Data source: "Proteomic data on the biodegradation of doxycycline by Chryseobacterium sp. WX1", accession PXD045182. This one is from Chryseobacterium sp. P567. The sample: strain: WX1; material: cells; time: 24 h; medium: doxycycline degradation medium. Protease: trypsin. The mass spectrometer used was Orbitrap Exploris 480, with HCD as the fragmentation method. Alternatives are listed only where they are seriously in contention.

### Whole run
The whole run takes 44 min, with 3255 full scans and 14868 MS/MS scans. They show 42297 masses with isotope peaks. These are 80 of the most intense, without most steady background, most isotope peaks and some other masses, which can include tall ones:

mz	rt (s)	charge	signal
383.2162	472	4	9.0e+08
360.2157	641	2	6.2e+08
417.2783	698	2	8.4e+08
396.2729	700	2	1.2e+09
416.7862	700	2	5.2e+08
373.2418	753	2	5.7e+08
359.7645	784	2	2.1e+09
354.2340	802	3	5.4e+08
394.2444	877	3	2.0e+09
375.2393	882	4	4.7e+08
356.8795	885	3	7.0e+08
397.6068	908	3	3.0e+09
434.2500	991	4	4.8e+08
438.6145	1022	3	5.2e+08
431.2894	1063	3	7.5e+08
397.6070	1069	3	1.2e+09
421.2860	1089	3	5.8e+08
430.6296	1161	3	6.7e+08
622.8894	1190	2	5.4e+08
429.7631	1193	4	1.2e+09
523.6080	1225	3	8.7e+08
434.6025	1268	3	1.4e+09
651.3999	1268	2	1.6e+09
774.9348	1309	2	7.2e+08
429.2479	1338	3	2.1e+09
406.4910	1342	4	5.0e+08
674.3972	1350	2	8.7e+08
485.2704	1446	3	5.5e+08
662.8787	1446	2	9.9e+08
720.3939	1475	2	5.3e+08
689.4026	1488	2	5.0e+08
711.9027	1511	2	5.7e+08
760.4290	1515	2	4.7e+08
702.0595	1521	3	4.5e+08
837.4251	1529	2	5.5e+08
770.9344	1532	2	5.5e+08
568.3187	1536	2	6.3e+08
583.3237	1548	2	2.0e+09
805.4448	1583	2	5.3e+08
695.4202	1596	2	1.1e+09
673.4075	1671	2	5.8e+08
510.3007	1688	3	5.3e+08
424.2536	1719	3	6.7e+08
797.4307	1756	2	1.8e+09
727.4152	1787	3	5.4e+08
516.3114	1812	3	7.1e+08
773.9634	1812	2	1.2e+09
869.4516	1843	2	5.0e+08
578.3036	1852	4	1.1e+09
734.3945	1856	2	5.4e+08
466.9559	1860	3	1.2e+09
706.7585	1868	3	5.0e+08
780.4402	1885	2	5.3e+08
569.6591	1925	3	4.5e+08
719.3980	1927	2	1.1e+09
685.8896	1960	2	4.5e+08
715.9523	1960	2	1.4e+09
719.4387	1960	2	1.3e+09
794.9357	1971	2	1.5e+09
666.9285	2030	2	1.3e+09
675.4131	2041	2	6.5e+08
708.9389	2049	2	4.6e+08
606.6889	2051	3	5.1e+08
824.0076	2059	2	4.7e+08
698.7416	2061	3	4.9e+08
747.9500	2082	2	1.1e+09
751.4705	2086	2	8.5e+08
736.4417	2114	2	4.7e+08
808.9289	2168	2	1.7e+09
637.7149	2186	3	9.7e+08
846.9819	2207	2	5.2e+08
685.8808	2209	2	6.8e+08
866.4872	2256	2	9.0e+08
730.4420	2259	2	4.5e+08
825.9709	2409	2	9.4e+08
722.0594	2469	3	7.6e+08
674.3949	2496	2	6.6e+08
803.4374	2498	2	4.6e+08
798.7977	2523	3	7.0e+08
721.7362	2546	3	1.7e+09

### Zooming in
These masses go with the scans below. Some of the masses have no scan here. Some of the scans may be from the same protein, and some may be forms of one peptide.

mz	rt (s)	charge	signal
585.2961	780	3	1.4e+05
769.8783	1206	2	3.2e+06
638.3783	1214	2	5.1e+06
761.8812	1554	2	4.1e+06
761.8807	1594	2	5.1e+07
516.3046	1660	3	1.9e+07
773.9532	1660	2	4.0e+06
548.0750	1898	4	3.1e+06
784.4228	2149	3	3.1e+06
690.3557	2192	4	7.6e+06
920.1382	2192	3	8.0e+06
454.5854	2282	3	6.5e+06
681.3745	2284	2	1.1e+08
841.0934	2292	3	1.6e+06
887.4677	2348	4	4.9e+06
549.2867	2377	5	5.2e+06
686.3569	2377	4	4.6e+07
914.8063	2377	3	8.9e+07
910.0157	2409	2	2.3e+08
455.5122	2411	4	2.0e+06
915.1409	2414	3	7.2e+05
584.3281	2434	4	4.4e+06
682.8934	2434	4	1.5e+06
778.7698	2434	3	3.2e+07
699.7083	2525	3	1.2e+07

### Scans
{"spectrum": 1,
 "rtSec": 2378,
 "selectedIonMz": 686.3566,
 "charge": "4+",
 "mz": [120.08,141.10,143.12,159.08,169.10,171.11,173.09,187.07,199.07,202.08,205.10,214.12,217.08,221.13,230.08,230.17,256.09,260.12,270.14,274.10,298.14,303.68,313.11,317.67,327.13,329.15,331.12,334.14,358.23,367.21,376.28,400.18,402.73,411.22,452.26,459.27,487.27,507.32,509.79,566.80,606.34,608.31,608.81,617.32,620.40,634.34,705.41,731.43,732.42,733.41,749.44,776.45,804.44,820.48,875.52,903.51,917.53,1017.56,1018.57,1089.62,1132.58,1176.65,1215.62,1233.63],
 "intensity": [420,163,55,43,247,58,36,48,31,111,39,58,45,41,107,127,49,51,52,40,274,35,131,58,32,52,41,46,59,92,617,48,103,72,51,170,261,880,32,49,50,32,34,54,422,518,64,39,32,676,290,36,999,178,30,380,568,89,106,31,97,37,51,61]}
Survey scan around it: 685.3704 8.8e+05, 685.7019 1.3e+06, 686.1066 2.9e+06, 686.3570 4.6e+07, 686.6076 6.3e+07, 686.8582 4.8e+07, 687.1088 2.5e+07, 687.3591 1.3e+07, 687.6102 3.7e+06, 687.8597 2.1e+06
Potential peptides:
1. (tmt)-QEFVAVNDTFGESATPAELMK(tmt): 0.99
Peak annotations: 120.08 = F immonium, 141.10 = int. PA-CO, 143.12 = int. VA-CO, 159.08 = int. SA, 169.10 = int. PA, 171.11 = int. VA, 173.09 = int. AT, 187.07 = int. GE, 199.07 = int. DT-H2O, 205.10 = int. FG, 214.12 = int. VN, 217.08 = int. DT, 230.08 = int. ND, 230.17 = tag ion, 256.09 = int. GES-H2O, 260.12 = int. SAT, 270.14 = int. ATP, 274.10 = int. GES, 298.14 = int. PAE, 313.11 = int. NDT-H2O, 329.15 = int. VND, 331.12 = int. NDT, 334.14 = int. FGE, 358.23 = b1, 376.28 = y1, 400.18 = int. AVND, 411.22 = int. PAEL, 459.27 = y6^2+, 487.27 = b2, 507.32 = y2, 509.79 = y7^2+, 606.34 = a3, 617.32 = b3-NH3, 620.40 = y3, 634.34 = b3, 705.41 = a4, 731.43 = y4-H2O, 732.42 = y4-NH3, 733.41 = b4, 749.44 = y4, 776.45 = a5, 804.44 = b5, 820.48 = y5, 875.52 = a6, 903.51 = b6, 917.53 = y6, 1017.56 = b7, 1018.57 = y7, 1089.62 = y8, 1132.58 = b8, 1176.65 = y9, 1215.62 = b9-H2O, 1233.63 = b9

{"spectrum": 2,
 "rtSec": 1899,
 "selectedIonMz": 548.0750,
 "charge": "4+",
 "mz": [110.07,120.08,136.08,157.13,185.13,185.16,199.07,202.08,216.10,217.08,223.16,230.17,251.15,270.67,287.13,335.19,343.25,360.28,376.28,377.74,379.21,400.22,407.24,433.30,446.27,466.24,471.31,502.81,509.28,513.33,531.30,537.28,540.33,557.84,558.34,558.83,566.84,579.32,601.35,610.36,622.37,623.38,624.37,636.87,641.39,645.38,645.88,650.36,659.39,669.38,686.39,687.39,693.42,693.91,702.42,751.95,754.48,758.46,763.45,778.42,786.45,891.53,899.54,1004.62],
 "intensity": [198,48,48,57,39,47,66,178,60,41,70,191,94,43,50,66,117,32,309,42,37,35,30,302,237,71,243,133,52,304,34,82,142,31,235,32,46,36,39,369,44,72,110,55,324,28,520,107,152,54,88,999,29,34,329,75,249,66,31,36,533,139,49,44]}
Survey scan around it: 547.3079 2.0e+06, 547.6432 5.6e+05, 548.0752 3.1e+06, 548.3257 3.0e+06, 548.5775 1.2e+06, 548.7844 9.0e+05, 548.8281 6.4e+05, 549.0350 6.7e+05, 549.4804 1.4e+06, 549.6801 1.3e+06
Potential peptides:
1. (tmt)-LQSEVLASQLHIQHK(tmt): 0.99
Peak annotations: 110.07 = H immonium, 157.13 = int. LA-CO, 185.13 = int. LA, 199.07 = int. SE-H2O, 216.10 = int. QS, 217.08 = int. SE, 223.16 = int. LH-CO, 230.17 = tag ion, 251.15 = int. LH, 287.13 = int. ASQ, 343.25 = b1, 376.28 = y1, 377.74 = y4^2+, 379.21 = int. QLH, 400.22 = int. LASQ, 407.24 = y8^3+, 446.27 = y5^2+, 466.24 = int. SQLH, 471.31 = b2, 502.81 = y6^2+, 513.33 = y2, 540.33 = b3-H2O, 558.34 = b3, 566.84 = y7^2+, 601.35 = y8-H2O^2+, 610.36 = y8^2+, 623.38 = y3-H2O, 624.37 = y3-NH3, 636.87 = y9-H2O^2+, 641.39 = y3, 645.88 = y9^2+, 659.39 = a4, 669.38 = b4-H2O, 687.39 = b4, 693.42 = y10-H2O^2+, 693.91 = y10-NH3^2+, 702.42 = y10^2+, 751.95 = y11^2+, 754.48 = y4, 758.46 = a5, 786.45 = b5, 891.53 = y5, 899.54 = b6, 1004.62 = y6

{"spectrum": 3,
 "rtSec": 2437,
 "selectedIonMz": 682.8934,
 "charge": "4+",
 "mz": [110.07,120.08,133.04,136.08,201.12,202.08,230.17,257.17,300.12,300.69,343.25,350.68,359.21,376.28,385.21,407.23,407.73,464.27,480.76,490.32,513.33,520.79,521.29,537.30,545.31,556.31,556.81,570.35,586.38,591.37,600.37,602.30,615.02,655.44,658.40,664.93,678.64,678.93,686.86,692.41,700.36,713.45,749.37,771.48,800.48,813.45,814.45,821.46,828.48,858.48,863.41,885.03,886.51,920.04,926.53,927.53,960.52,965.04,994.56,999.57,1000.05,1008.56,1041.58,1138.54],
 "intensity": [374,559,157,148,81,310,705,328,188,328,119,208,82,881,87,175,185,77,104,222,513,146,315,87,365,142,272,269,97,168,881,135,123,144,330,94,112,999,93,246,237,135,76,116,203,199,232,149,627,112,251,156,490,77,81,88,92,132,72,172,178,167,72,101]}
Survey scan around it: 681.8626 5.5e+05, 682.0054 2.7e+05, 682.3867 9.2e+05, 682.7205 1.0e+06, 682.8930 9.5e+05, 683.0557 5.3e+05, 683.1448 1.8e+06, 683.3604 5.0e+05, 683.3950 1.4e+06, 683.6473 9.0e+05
Potential peptides:
1. (tmt)-ISDILDIK(tmt)PSDIC(cam)SISHK(tmt): 0.99
Peak annotations: 110.07 = H immonium, 133.04 = C(cam) immonium, 201.12 = int. SI, 230.17 = tag ion, 257.17 = y2^2+, 300.12 = int. PSD, 300.69 = y3^2+, 343.25 = b1, 376.28 = y1, 480.76 = y6^2+, 513.33 = y2, 537.30 = y7^2+, 545.31 = b3, 586.38 = int. DIK(tmt), 600.37 = y3, 615.02 = y12^3+, 658.40 = b4, 678.64 = prec-NH3^4+, 678.93 = b8^2+, 686.86 = y10^2+, 713.45 = y4, 771.48 = b5, 800.48 = y5, 828.48 = b11^2+, 885.03 = b12^2+, 886.51 = b6, 960.52 = y6, 965.04 = b13^2+, 1000.05 = b14-NH3^2+, 1008.56 = b14^2+

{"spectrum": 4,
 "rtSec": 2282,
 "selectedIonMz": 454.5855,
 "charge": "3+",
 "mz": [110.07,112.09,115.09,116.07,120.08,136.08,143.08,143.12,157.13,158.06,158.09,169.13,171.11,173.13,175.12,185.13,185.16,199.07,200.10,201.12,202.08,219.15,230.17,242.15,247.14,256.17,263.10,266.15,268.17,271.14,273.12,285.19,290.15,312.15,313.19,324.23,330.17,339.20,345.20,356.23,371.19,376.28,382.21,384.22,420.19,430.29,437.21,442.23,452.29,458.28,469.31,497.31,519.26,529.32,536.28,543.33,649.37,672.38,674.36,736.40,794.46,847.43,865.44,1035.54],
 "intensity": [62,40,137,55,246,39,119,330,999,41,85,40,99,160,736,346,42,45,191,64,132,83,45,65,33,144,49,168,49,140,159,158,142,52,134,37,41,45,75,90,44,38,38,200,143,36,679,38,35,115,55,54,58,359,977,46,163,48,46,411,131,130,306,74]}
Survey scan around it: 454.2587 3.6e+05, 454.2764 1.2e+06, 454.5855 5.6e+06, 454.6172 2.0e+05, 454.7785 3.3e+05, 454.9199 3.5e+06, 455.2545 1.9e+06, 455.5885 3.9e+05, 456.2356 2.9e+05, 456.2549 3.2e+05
Potential peptides:
1. AIAAGIESIVFDR: 0.99
Peak annotations: 112.09 = R-NH3 immonium, 115.09 = int. AA-CO, 120.08 = F immonium, 143.08 = int. AA, 143.12 = int. GI-CO, 157.13 = a2, 158.09 = y1-NH3, 171.11 = int. GI, 173.13 = int. SI-CO, 175.12 = y1, 185.13 = b2, 200.10 = int. AAG, 201.12 = int. SI, 219.15 = int. VF-CO, 242.15 = int. AGI, 247.14 = int. VF, 256.17 = b3, 263.10 = int. FD, 273.12 = y2-NH3, 290.15 = y2, 312.15 = int. IES-H2O, 313.19 = int. IAAG, 330.17 = int. IES, 356.23 = a5, 371.19 = int. AGIE, 384.22 = b5, 420.19 = y3-NH3, 437.21 = y3, 469.31 = a6, 497.31 = b6, 519.26 = y4-NH3, 536.28 = y4, 649.37 = y5, 736.40 = y6, 847.43 = y7-H2O, 865.44 = y7, 1035.54 = y9

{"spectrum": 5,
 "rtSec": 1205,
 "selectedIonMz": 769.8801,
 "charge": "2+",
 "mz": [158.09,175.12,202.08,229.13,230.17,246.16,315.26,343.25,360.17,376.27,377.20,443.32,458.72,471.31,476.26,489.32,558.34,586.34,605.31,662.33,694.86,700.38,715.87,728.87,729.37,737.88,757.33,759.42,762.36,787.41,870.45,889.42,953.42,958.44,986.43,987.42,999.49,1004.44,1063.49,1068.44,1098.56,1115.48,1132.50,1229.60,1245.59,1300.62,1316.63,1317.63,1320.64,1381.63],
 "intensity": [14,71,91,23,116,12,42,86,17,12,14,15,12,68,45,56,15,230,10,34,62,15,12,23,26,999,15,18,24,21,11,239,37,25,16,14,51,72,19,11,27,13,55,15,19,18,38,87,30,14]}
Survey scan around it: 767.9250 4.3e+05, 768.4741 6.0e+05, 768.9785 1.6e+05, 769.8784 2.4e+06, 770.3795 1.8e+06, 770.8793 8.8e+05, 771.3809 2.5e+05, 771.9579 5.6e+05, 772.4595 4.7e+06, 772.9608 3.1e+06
Potential peptides:
1. (tmt)-LENGGSM(ox)EVMAR: 0.99
Peak annotations: 158.09 = y1-NH3, 175.12 = y1, 229.13 = y2-NH3, 230.17 = tag ion, 246.16 = y2, 315.26 = a1, 343.25 = b1, 360.17 = y3-NH3, 377.20 = y3, 476.26 = y4, 558.34 = a3, 586.34 = b3, 605.31 = y5, 700.38 = b5, 737.88 = prec-CH4SO^2+, 759.42 = a6, 787.41 = b6, 870.45 = b7-CH4SO, 889.42 = y9-CH4SO, 953.42 = y9, 999.49 = b8-CH4SO, 1063.49 = b8, 1098.56 = b9-CH4SO, 1132.50 = y11-CH4SO, 1229.60 = b10-CH4SO

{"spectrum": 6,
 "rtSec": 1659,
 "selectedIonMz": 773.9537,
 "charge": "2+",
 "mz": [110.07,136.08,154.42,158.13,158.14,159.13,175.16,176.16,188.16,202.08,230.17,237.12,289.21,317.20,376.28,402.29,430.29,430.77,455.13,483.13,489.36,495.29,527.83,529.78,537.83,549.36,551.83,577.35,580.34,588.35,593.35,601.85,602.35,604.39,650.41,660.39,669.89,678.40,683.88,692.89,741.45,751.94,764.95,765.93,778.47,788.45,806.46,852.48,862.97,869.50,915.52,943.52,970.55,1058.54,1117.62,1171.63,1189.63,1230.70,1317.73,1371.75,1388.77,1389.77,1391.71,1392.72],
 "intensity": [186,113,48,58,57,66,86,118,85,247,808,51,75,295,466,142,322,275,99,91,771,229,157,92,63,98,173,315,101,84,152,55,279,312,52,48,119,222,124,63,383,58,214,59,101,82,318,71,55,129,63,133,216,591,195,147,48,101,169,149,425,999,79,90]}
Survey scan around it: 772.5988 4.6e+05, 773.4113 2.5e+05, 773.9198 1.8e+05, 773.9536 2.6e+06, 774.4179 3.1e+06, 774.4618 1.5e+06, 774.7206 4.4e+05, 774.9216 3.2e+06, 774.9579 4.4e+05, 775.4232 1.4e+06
Potential peptides:
1. (tmt)-SLFTQHDIK(tmt): 0.99
Peak annotations: 110.07 = H immonium, 230.17 = tag ion, 289.21 = a1, 317.20 = b1, 376.28 = y1, 402.29 = a2, 430.29 = b2, 489.36 = y2, 529.78 = b7^2+, 549.36 = a3, 577.35 = b3, 604.39 = y3, 650.41 = a4, 660.39 = b4-H2O, 678.40 = b4, 741.45 = y4, 764.95 = prec-H2O^2+, 778.47 = a5, 788.45 = b5-H2O, 806.46 = b5, 852.48 = y5-NH3, 869.50 = y5, 915.52 = a6, 943.52 = b6, 970.55 = y6, 1058.54 = b7, 1117.62 = y7, 1171.63 = b8, 1230.70 = y8

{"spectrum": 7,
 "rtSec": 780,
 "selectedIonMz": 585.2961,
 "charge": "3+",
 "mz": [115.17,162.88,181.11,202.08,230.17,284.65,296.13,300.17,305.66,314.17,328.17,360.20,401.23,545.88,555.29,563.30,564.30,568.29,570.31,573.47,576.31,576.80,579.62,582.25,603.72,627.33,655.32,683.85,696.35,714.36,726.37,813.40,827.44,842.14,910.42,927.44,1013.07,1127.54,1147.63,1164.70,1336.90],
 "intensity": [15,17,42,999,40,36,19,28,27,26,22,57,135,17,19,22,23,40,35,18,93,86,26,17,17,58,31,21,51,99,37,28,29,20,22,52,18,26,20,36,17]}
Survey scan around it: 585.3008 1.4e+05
Potential peptides:
1. (tmt)-GNPESLNSASHGAGRA: 0.99
Peak annotations: 230.17 = tag ion, 284.65 = y6^2+, 296.13 = int. ASH, 328.17 = y7^2+, 401.23 = b2, 568.29 = y6, 579.62 = prec-NH3^3+, 627.33 = b4, 655.32 = y7, 696.35 = b5-H2O, 714.36 = b5, 726.37 = y8, 813.40 = y9, 827.44 = b6, 910.42 = y10-NH3, 927.44 = y10, 1127.54 = y12

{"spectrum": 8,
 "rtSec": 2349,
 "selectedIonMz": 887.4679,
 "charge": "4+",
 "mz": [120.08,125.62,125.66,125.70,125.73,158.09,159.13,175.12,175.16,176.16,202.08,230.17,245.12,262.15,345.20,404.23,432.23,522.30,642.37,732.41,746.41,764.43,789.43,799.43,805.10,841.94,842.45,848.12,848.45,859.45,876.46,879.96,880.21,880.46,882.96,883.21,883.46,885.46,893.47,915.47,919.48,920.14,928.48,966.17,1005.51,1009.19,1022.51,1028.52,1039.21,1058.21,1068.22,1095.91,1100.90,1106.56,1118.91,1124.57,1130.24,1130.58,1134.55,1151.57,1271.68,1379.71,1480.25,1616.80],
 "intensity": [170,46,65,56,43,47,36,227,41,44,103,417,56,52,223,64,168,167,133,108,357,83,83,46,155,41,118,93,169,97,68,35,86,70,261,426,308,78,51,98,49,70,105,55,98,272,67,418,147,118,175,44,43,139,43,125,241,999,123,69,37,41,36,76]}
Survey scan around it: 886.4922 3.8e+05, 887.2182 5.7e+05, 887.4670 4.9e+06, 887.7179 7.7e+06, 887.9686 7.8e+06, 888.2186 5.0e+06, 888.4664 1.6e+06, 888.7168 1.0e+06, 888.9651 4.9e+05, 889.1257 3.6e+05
Potential peptides:
1. (tmt)-DSPLFSEEK(tmt)PEFSSK(tmt)EEELEFLSR: 0.99
Peak annotations: 120.08 = F immonium, 158.09 = y1-NH3, 175.12 = y1, 230.17 = tag ion, 245.12 = y2-NH3, 262.15 = y2, 345.20 = b1, 404.23 = a2, 432.23 = b2, 522.30 = y4, 642.37 = b4, 746.41 = b9^2+, 764.43 = y6, 789.43 = b5, 799.43 = b15^3+, 805.10 = y16^3+, 841.94 = y12^2+, 842.45 = b16^3+, 848.12 = y17^3+, 848.45 = y17^3+ iso1, 859.45 = b11^2+, 876.46 = b6, 882.96 = prec-H2O^4+, 883.21 = prec-NH3^4+, 883.46 = prec-NH3^4+ iso1, 885.46 = b17^3+, 893.47 = y7, 915.47 = y13^2+, 920.14 = y19^3+, 928.48 = b18^3+, 966.17 = b19^3+, 1005.51 = b7, 1009.19 = b20^3+, 1022.51 = y8, 1028.52 = y15^2+, 1039.21 = y22^3+, 1058.21 = b21^3+, 1068.22 = y23^3+, 1095.91 = b22^3+, 1134.55 = b8, 1271.68 = y17^2+, 1379.71 = y19^2+

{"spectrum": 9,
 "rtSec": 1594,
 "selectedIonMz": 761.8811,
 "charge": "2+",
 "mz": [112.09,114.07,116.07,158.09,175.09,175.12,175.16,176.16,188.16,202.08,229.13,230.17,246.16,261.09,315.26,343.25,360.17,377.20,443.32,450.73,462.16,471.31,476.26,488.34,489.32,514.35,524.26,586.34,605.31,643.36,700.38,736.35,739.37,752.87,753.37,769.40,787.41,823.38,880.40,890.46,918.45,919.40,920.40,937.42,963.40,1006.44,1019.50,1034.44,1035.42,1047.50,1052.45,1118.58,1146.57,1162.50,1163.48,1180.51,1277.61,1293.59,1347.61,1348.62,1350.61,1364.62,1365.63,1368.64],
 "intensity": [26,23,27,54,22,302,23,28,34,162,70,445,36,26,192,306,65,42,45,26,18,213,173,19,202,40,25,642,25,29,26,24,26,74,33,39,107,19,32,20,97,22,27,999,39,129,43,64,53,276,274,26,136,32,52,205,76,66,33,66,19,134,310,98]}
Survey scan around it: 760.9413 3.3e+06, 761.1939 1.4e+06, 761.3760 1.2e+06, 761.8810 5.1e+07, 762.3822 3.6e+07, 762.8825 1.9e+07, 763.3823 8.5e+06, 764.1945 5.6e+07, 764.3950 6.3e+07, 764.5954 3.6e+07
Compared with scan 5, this peptide measures about 16.00 Da lighter. Shared peaks include that scan's b3, b5, b6, y1, y2, y3, y4 and y5. Moved by the same mass: that scan's b8 to 1047.50, y9 to 937.42.
Potential peptides:
1. (tmt)-LENGGSMEVMAR: 0.99
Peak annotations: 112.09 = R-NH3 immonium, 158.09 = y1-NH3, 175.12 = y1, 229.13 = y2-NH3, 230.17 = tag ion, 246.16 = y2, 261.09 = int. ME, 315.26 = a1, 343.25 = b1, 360.17 = y3-NH3, 377.20 = y3, 476.26 = y4, 586.34 = b3, 605.31 = y5, 643.36 = b4, 700.38 = b5, 736.35 = y6, 752.87 = prec-H2O^2+, 753.37 = prec-NH3^2+, 769.40 = b6-H2O, 787.41 = b6, 823.38 = y7, 880.40 = y8, 890.46 = a7, 918.45 = b7, 919.40 = y9-H2O, 920.40 = y9-NH3, 937.42 = y9, 1019.50 = a8, 1034.44 = y10-NH3, 1047.50 = b8, 1118.58 = a9, 1146.57 = b9, 1162.50 = y11-H2O, 1163.48 = y11-NH3, 1180.51 = y11, 1277.61 = b10

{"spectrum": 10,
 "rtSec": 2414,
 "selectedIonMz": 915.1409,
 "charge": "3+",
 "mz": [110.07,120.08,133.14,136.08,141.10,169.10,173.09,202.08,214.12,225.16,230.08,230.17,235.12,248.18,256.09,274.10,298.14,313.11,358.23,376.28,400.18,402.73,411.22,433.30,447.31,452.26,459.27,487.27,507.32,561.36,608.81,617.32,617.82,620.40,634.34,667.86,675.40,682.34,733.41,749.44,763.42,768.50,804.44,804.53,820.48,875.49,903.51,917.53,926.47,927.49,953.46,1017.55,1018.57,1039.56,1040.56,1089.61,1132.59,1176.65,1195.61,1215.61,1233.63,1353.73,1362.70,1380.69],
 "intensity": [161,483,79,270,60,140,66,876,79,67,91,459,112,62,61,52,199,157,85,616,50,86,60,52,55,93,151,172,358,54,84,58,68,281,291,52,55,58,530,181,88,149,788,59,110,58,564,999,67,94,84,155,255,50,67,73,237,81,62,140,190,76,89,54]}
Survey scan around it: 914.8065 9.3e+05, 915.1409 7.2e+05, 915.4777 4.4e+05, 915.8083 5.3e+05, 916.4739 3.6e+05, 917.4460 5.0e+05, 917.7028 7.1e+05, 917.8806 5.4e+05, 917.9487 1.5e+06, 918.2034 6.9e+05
Potential peptides:
1. (tmt)-QEFVAVNDTFGESATPAELMK(tmt) isolated at M+1: 0.99
Peak annotations: 120.08 = F immonium, 141.10 = int. PA-CO, 169.10 = int. PA, 173.09 = int. AT, 214.12 = int. VN, 230.08 = int. ND, 230.17 = tag ion, 256.09 = int. GES-H2O, 274.10 = int. GES, 298.14 = int. PAE, 358.23 = b1, 376.28 = y1, 400.18 = int. AVND, 411.22 = int. PAEL, 459.27 = y6^2+, 487.27 = b2, 507.32 = y2, 617.32 = b3-NH3, 620.40 = y3, 634.34 = b3, 733.41 = b4, 749.44 = y4, 804.44 = b5, 820.48 = y5, 903.51 = b6, 917.53 = y6, 1017.55 = b7, 1018.57 = y7, 1089.61 = y8, 1132.59 = b8, 1176.65 = y9, 1215.61 = b9-H2O, 1233.63 = b9, 1362.70 = y11, 1380.69 = b10

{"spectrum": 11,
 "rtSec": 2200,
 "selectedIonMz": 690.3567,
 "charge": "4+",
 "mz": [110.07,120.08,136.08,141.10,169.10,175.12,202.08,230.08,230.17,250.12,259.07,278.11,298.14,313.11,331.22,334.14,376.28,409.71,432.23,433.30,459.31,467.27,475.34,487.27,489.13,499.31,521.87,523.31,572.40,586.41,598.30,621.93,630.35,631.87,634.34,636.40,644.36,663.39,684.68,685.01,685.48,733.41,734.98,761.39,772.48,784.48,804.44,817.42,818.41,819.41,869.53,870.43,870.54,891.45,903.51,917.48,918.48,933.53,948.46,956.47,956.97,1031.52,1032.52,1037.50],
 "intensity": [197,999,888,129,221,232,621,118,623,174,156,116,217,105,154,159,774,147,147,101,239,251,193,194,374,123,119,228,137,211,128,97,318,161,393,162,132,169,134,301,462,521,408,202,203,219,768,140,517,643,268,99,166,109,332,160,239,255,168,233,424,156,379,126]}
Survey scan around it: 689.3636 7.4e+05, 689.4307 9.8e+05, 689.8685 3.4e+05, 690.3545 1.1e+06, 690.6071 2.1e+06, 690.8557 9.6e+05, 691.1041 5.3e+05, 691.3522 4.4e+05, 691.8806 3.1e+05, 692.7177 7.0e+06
Compared with scan 1, the neutral mass is about 16.00 Da heavier. Recurring here: scan 1's b2, b3, b4, b5, b6 and y1. Moved by the same mass, divided by the ion's charge: scan 1's y2 to 523.31, y3 to 636.40, y6 to 933.53, y6^2+ to 467.27.
Potential peptides:
1. (tmt)-QEFVAVNDTFGESATPAELM(ox)K(tmt): 0.90
Peak annotations: 120.08 = F immonium, 230.17 = tag ion, 298.14 = int. PAE, 334.14 = int. FGE, 376.28 = y1, 459.31 = y2-CH4SO, 467.27 = y6^2+, 487.27 = b2, 523.31 = y2, 572.40 = y3-CH4SO, 634.34 = b3, 636.40 = y3, 733.41 = b4, 772.48 = y5-CH4SO, 804.44 = b5, 869.53 = y6-CH4SO, 903.51 = b6, 933.53 = y6

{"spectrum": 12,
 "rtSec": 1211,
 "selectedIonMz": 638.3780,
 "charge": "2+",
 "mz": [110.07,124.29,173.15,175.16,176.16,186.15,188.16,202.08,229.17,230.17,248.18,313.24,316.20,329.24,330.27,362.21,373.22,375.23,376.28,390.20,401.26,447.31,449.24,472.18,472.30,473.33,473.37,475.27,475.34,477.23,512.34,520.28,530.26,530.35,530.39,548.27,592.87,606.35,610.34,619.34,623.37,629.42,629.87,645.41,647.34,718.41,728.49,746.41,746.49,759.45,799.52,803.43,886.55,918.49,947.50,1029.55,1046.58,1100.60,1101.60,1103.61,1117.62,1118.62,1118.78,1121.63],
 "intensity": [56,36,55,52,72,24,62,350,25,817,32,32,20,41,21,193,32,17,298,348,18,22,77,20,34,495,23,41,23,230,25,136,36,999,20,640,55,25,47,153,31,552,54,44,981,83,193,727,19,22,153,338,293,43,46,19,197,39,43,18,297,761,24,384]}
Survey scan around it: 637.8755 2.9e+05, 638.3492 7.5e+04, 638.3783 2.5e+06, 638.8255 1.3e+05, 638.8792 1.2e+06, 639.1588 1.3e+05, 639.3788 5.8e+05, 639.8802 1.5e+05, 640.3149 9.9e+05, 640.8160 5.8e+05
Potential peptides:
1. (tmt)-C(cam)SAVVGPK(tmt): 0.99
Peak annotations: 230.17 = tag ion, 362.21 = a1, 376.28 = y1, 390.20 = b1, 449.24 = a2, 473.33 = y2, 477.23 = b2, 512.34 = y3-H2O, 520.28 = a3, 530.26 = b3-H2O, 530.35 = y3, 548.27 = b3, 619.34 = a4, 629.42 = y4, 647.34 = b4, 718.41 = a5, 728.49 = y5, 746.41 = b5, 799.52 = y6, 803.43 = b6, 886.55 = y7

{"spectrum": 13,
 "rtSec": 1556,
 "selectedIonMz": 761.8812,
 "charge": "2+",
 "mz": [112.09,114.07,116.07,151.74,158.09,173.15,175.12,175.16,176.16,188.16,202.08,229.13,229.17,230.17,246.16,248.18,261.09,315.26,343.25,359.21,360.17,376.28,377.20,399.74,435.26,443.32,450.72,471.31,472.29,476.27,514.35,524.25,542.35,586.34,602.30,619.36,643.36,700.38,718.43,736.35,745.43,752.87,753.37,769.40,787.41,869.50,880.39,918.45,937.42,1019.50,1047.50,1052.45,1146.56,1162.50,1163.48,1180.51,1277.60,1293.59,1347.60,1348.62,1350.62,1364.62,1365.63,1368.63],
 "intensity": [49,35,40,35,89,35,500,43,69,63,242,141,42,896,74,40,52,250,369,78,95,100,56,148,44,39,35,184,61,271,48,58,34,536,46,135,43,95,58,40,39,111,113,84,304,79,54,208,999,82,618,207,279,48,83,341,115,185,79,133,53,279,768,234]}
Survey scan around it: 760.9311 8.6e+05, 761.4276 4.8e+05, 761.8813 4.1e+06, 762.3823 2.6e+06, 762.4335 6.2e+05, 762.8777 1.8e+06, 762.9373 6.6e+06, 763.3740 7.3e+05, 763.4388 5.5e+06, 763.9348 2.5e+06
Same precursor as scan 9. Recurring here: scan 9's y1, y2, y3, y4, y6, y8, y9 and y11.
Potential peptides:
1. (tmt)-LENGGSMEVMAR: 0.99
Peak annotations: 112.09 = R-NH3 immonium, 158.09 = y1-NH3, 175.12 = y1, 229.13 = y2-NH3, 230.17 = tag ion, 246.16 = y2, 261.09 = int. ME, 315.26 = a1, 343.25 = b1, 360.17 = y3-NH3, 377.20 = y3, 472.29 = b2, 476.27 = y4, 586.34 = b3, 643.36 = b4, 700.38 = b5, 736.35 = y6, 752.87 = prec-H2O^2+, 753.37 = prec-NH3^2+, 769.40 = b6-H2O, 787.41 = b6, 880.39 = y8, 918.45 = b7, 937.42 = y9, 1019.50 = a8, 1047.50 = b8, 1146.56 = b9, 1162.50 = y11-H2O, 1163.48 = y11-NH3, 1180.51 = y11, 1277.60 = b10

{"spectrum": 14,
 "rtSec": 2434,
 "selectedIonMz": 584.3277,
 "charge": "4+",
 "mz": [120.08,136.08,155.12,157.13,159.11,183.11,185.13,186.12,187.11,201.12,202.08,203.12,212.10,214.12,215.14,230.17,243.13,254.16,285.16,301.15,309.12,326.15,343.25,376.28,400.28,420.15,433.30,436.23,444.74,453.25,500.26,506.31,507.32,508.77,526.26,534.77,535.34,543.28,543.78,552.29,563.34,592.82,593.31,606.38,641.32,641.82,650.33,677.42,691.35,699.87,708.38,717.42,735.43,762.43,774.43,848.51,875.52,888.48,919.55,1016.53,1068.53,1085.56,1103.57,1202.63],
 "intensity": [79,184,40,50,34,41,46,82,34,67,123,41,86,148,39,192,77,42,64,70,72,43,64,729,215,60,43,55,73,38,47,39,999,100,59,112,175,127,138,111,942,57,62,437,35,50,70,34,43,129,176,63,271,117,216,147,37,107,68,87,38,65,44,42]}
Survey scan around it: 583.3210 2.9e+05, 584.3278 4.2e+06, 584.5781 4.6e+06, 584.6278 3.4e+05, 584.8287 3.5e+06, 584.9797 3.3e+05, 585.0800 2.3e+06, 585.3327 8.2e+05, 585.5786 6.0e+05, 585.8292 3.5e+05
Potential peptides:
1. (tmt)-LGYPNNQSVNVALEVMK(tmt): 0.99
Peak annotations: 136.08 = Y immonium, 157.13 = int. AL-CO, 159.11 = int. SV-CO, 185.13 = int. AL, 186.12 = int. VN-CO, 187.11 = int. SV, 212.10 = int. PN, 214.12 = int. VN, 215.14 = int. LE-CO, 230.17 = tag ion, 243.13 = int. LE, 254.16 = y2^2+, 285.16 = int. NVA, 301.15 = int. SVN, 326.15 = int. PNN, 343.25 = b1, 376.28 = y1, 400.28 = b2, 507.32 = y2, 535.34 = a3, 563.34 = b3, 606.38 = y3, 717.42 = y4-H2O, 735.43 = y4, 774.43 = b5, 848.51 = y5, 888.48 = b6, 919.55 = y6, 1016.53 = b7, 1085.56 = b8-H2O, 1103.57 = b8, 1202.63 = b9

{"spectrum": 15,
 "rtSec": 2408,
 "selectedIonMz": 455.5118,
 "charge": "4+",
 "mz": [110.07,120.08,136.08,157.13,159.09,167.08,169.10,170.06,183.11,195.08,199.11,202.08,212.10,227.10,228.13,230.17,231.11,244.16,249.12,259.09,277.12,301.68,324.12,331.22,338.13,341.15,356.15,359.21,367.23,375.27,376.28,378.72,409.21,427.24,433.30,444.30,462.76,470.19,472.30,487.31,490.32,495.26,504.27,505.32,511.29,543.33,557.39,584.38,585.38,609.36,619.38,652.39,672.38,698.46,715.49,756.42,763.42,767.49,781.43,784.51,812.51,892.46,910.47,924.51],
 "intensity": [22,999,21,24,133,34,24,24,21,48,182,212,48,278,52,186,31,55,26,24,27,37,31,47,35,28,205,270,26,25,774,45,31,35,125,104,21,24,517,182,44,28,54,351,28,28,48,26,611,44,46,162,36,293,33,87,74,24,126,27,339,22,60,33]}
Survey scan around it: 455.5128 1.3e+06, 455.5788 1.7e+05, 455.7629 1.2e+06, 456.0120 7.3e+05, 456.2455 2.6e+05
Potential peptides:
1. (tmt)-EILLNPEEFEK(tmt): 0.99
Peak annotations: 120.08 = F immonium, 199.11 = int. PE-CO, 212.10 = int. NP, 227.10 = int. PE, 228.13 = int. LN, 230.17 = tag ion, 244.16 = y2-H2O^2+, 249.12 = int. EF-CO, 259.09 = int. EE, 277.12 = int. EF, 331.22 = a1, 338.13 = int. PEE-H2O, 341.15 = int. NPE, 356.15 = int. PEE, 359.21 = b1, 376.28 = y1, 444.30 = a2, 470.19 = int. NPEE, 472.30 = b2, 487.31 = y2-H2O, 495.26 = y6-H2O^2+, 504.27 = y6^2+, 505.32 = y2, 557.39 = a3, 585.38 = b3, 652.39 = y3, 698.46 = b4, 763.42 = y4-H2O, 781.43 = y4, 784.51 = a5, 812.51 = b5, 892.46 = y5-H2O, 910.47 = y5

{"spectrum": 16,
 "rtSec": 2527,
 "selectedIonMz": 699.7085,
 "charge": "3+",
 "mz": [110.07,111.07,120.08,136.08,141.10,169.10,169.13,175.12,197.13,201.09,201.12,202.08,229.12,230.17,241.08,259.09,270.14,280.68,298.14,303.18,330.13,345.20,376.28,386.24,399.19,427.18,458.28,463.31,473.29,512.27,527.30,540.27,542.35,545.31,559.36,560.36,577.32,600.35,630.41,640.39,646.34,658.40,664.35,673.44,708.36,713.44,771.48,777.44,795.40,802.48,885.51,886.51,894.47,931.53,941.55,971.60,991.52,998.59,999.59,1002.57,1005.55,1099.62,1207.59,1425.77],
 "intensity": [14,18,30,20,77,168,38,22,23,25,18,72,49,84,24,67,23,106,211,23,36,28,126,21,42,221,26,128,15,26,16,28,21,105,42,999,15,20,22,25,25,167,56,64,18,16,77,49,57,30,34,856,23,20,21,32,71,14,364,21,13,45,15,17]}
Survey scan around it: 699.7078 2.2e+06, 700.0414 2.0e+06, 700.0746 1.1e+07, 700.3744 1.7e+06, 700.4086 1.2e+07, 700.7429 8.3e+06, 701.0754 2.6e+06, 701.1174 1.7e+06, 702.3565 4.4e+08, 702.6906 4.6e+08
Potential peptides:
1. (tmt)-M(ox)SLSILDTPVSYLEGAR: 0.90
Peak annotations: 136.08 = Y immonium, 175.12 = y1, 230.17 = tag ion, 303.18 = y3, 577.32 = b3, 600.35 = b4-CH4SO, 646.34 = b4-H2O, 664.35 = b4, 708.36 = y6, 713.44 = b5-CH4SO, 777.44 = b5, 795.40 = y7, 894.47 = y8, 941.55 = b7-CH4SO, 991.52 = y9, 1005.55 = b7, 1207.59 = y11

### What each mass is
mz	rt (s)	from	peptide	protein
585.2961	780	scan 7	(tmt)-GNPESLNSASHGAGRA	3'-phosphate/5'-hydroxy nucleic acid ligase (A0A411DPA7)
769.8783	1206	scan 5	(tmt)-LENGGSM(ox)EVMAR	a variant or close relative of mnmA
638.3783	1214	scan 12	(tmt)-C(cam)SAVVGPK(tmt)	msrA
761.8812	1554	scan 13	(tmt)-LENGGSMEVMAR	a variant or close relative of mnmA
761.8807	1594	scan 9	(tmt)-LENGGSMEVMAR	a variant or close relative of mnmA
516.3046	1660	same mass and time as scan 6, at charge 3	(tmt)-SLFTQHDIK(tmt)	3'-phosphate/5'-hydroxy nucleic acid ligase (A0A411DPA7)
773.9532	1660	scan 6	(tmt)-SLFTQHDIK(tmt)	3'-phosphate/5'-hydroxy nucleic acid ligase (A0A411DPA7)
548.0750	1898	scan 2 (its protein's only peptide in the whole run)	(tmt)-LQSEVLASQLHIQHK(tmt)	HTH luxR-type domain-containing protein (A0A411DQ56) (rests on one peptide)
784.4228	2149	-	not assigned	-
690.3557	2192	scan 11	(tmt)-QEFVAVNDTFGESATPAELM(ox)K(tmt)	Transketolase family protein (A0A1Z3W8H8)
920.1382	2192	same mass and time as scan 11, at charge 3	(tmt)-QEFVAVNDTFGESATPAELM(ox)K(tmt)	Transketolase family protein (A0A1Z3W8H8)
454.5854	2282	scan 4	AIAAGIESIVFDR	rplR
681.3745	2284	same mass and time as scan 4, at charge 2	AIAAGIESIVFDR	rplR
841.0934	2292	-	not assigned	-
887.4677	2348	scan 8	(tmt)-DSPLFSEEK(tmt)PEFSSK(tmt)EEELEFLSR	mnmA
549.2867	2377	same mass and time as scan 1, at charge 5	(tmt)-QEFVAVNDTFGESATPAELMK(tmt)	Transketolase family protein (A0A1Z3W8H8)
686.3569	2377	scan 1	(tmt)-QEFVAVNDTFGESATPAELMK(tmt)	Transketolase family protein (A0A1Z3W8H8)
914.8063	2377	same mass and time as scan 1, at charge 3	(tmt)-QEFVAVNDTFGESATPAELMK(tmt)	Transketolase family protein (A0A1Z3W8H8)
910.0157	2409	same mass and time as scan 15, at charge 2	(tmt)-EILLNPEEFEK(tmt)	3'-phosphate/5'-hydroxy nucleic acid ligase (A0A411DPA7)
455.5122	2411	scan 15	(tmt)-EILLNPEEFEK(tmt)	3'-phosphate/5'-hydroxy nucleic acid ligase (A0A411DPA7)
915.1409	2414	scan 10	(tmt)-QEFVAVNDTFGESATPAELMK(tmt) isolated at M+1	Transketolase family protein (A0A1Z3W8H8)
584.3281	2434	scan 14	(tmt)-LGYPNNQSVNVALEVMK(tmt)	3'-phosphate/5'-hydroxy nucleic acid ligase (A0A411DPA7)
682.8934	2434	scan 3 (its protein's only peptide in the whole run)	(tmt)-ISDILDIK(tmt)PSDIC(cam)SISHK(tmt)	XRE family transcriptional regulator (A0AAD0YWV3) (rests on one peptide)
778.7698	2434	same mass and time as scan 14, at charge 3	(tmt)-LGYPNNQSVNVALEVMK(tmt)	3'-phosphate/5'-hydroxy nucleic acid ligase (A0A411DPA7)
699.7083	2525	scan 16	(tmt)-M(ox)SLSILDTPVSYLEGAR	3'-phosphate/5'-hydroxy nucleic acid ligase (A0A411DPA7)

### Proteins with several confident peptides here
- Scans 5, 8, 9 and 13: 2 peptides of tRNA-specific 2-thiouridylase MnmA (mnmA, A0A411DS23, Chryseobacterium indologenes) or of its close relatives.
- Scans 6, 7, 14, 15 and 16: 5 peptides of 3'-phosphate/5'-hydroxy nucleic acid ligase (EU348_13455, A0A411DPA7, Chryseobacterium indologenes). These scans cover residues 14-30, 47-57, 150-166, 381-396 and 404-412 of its 463 residues.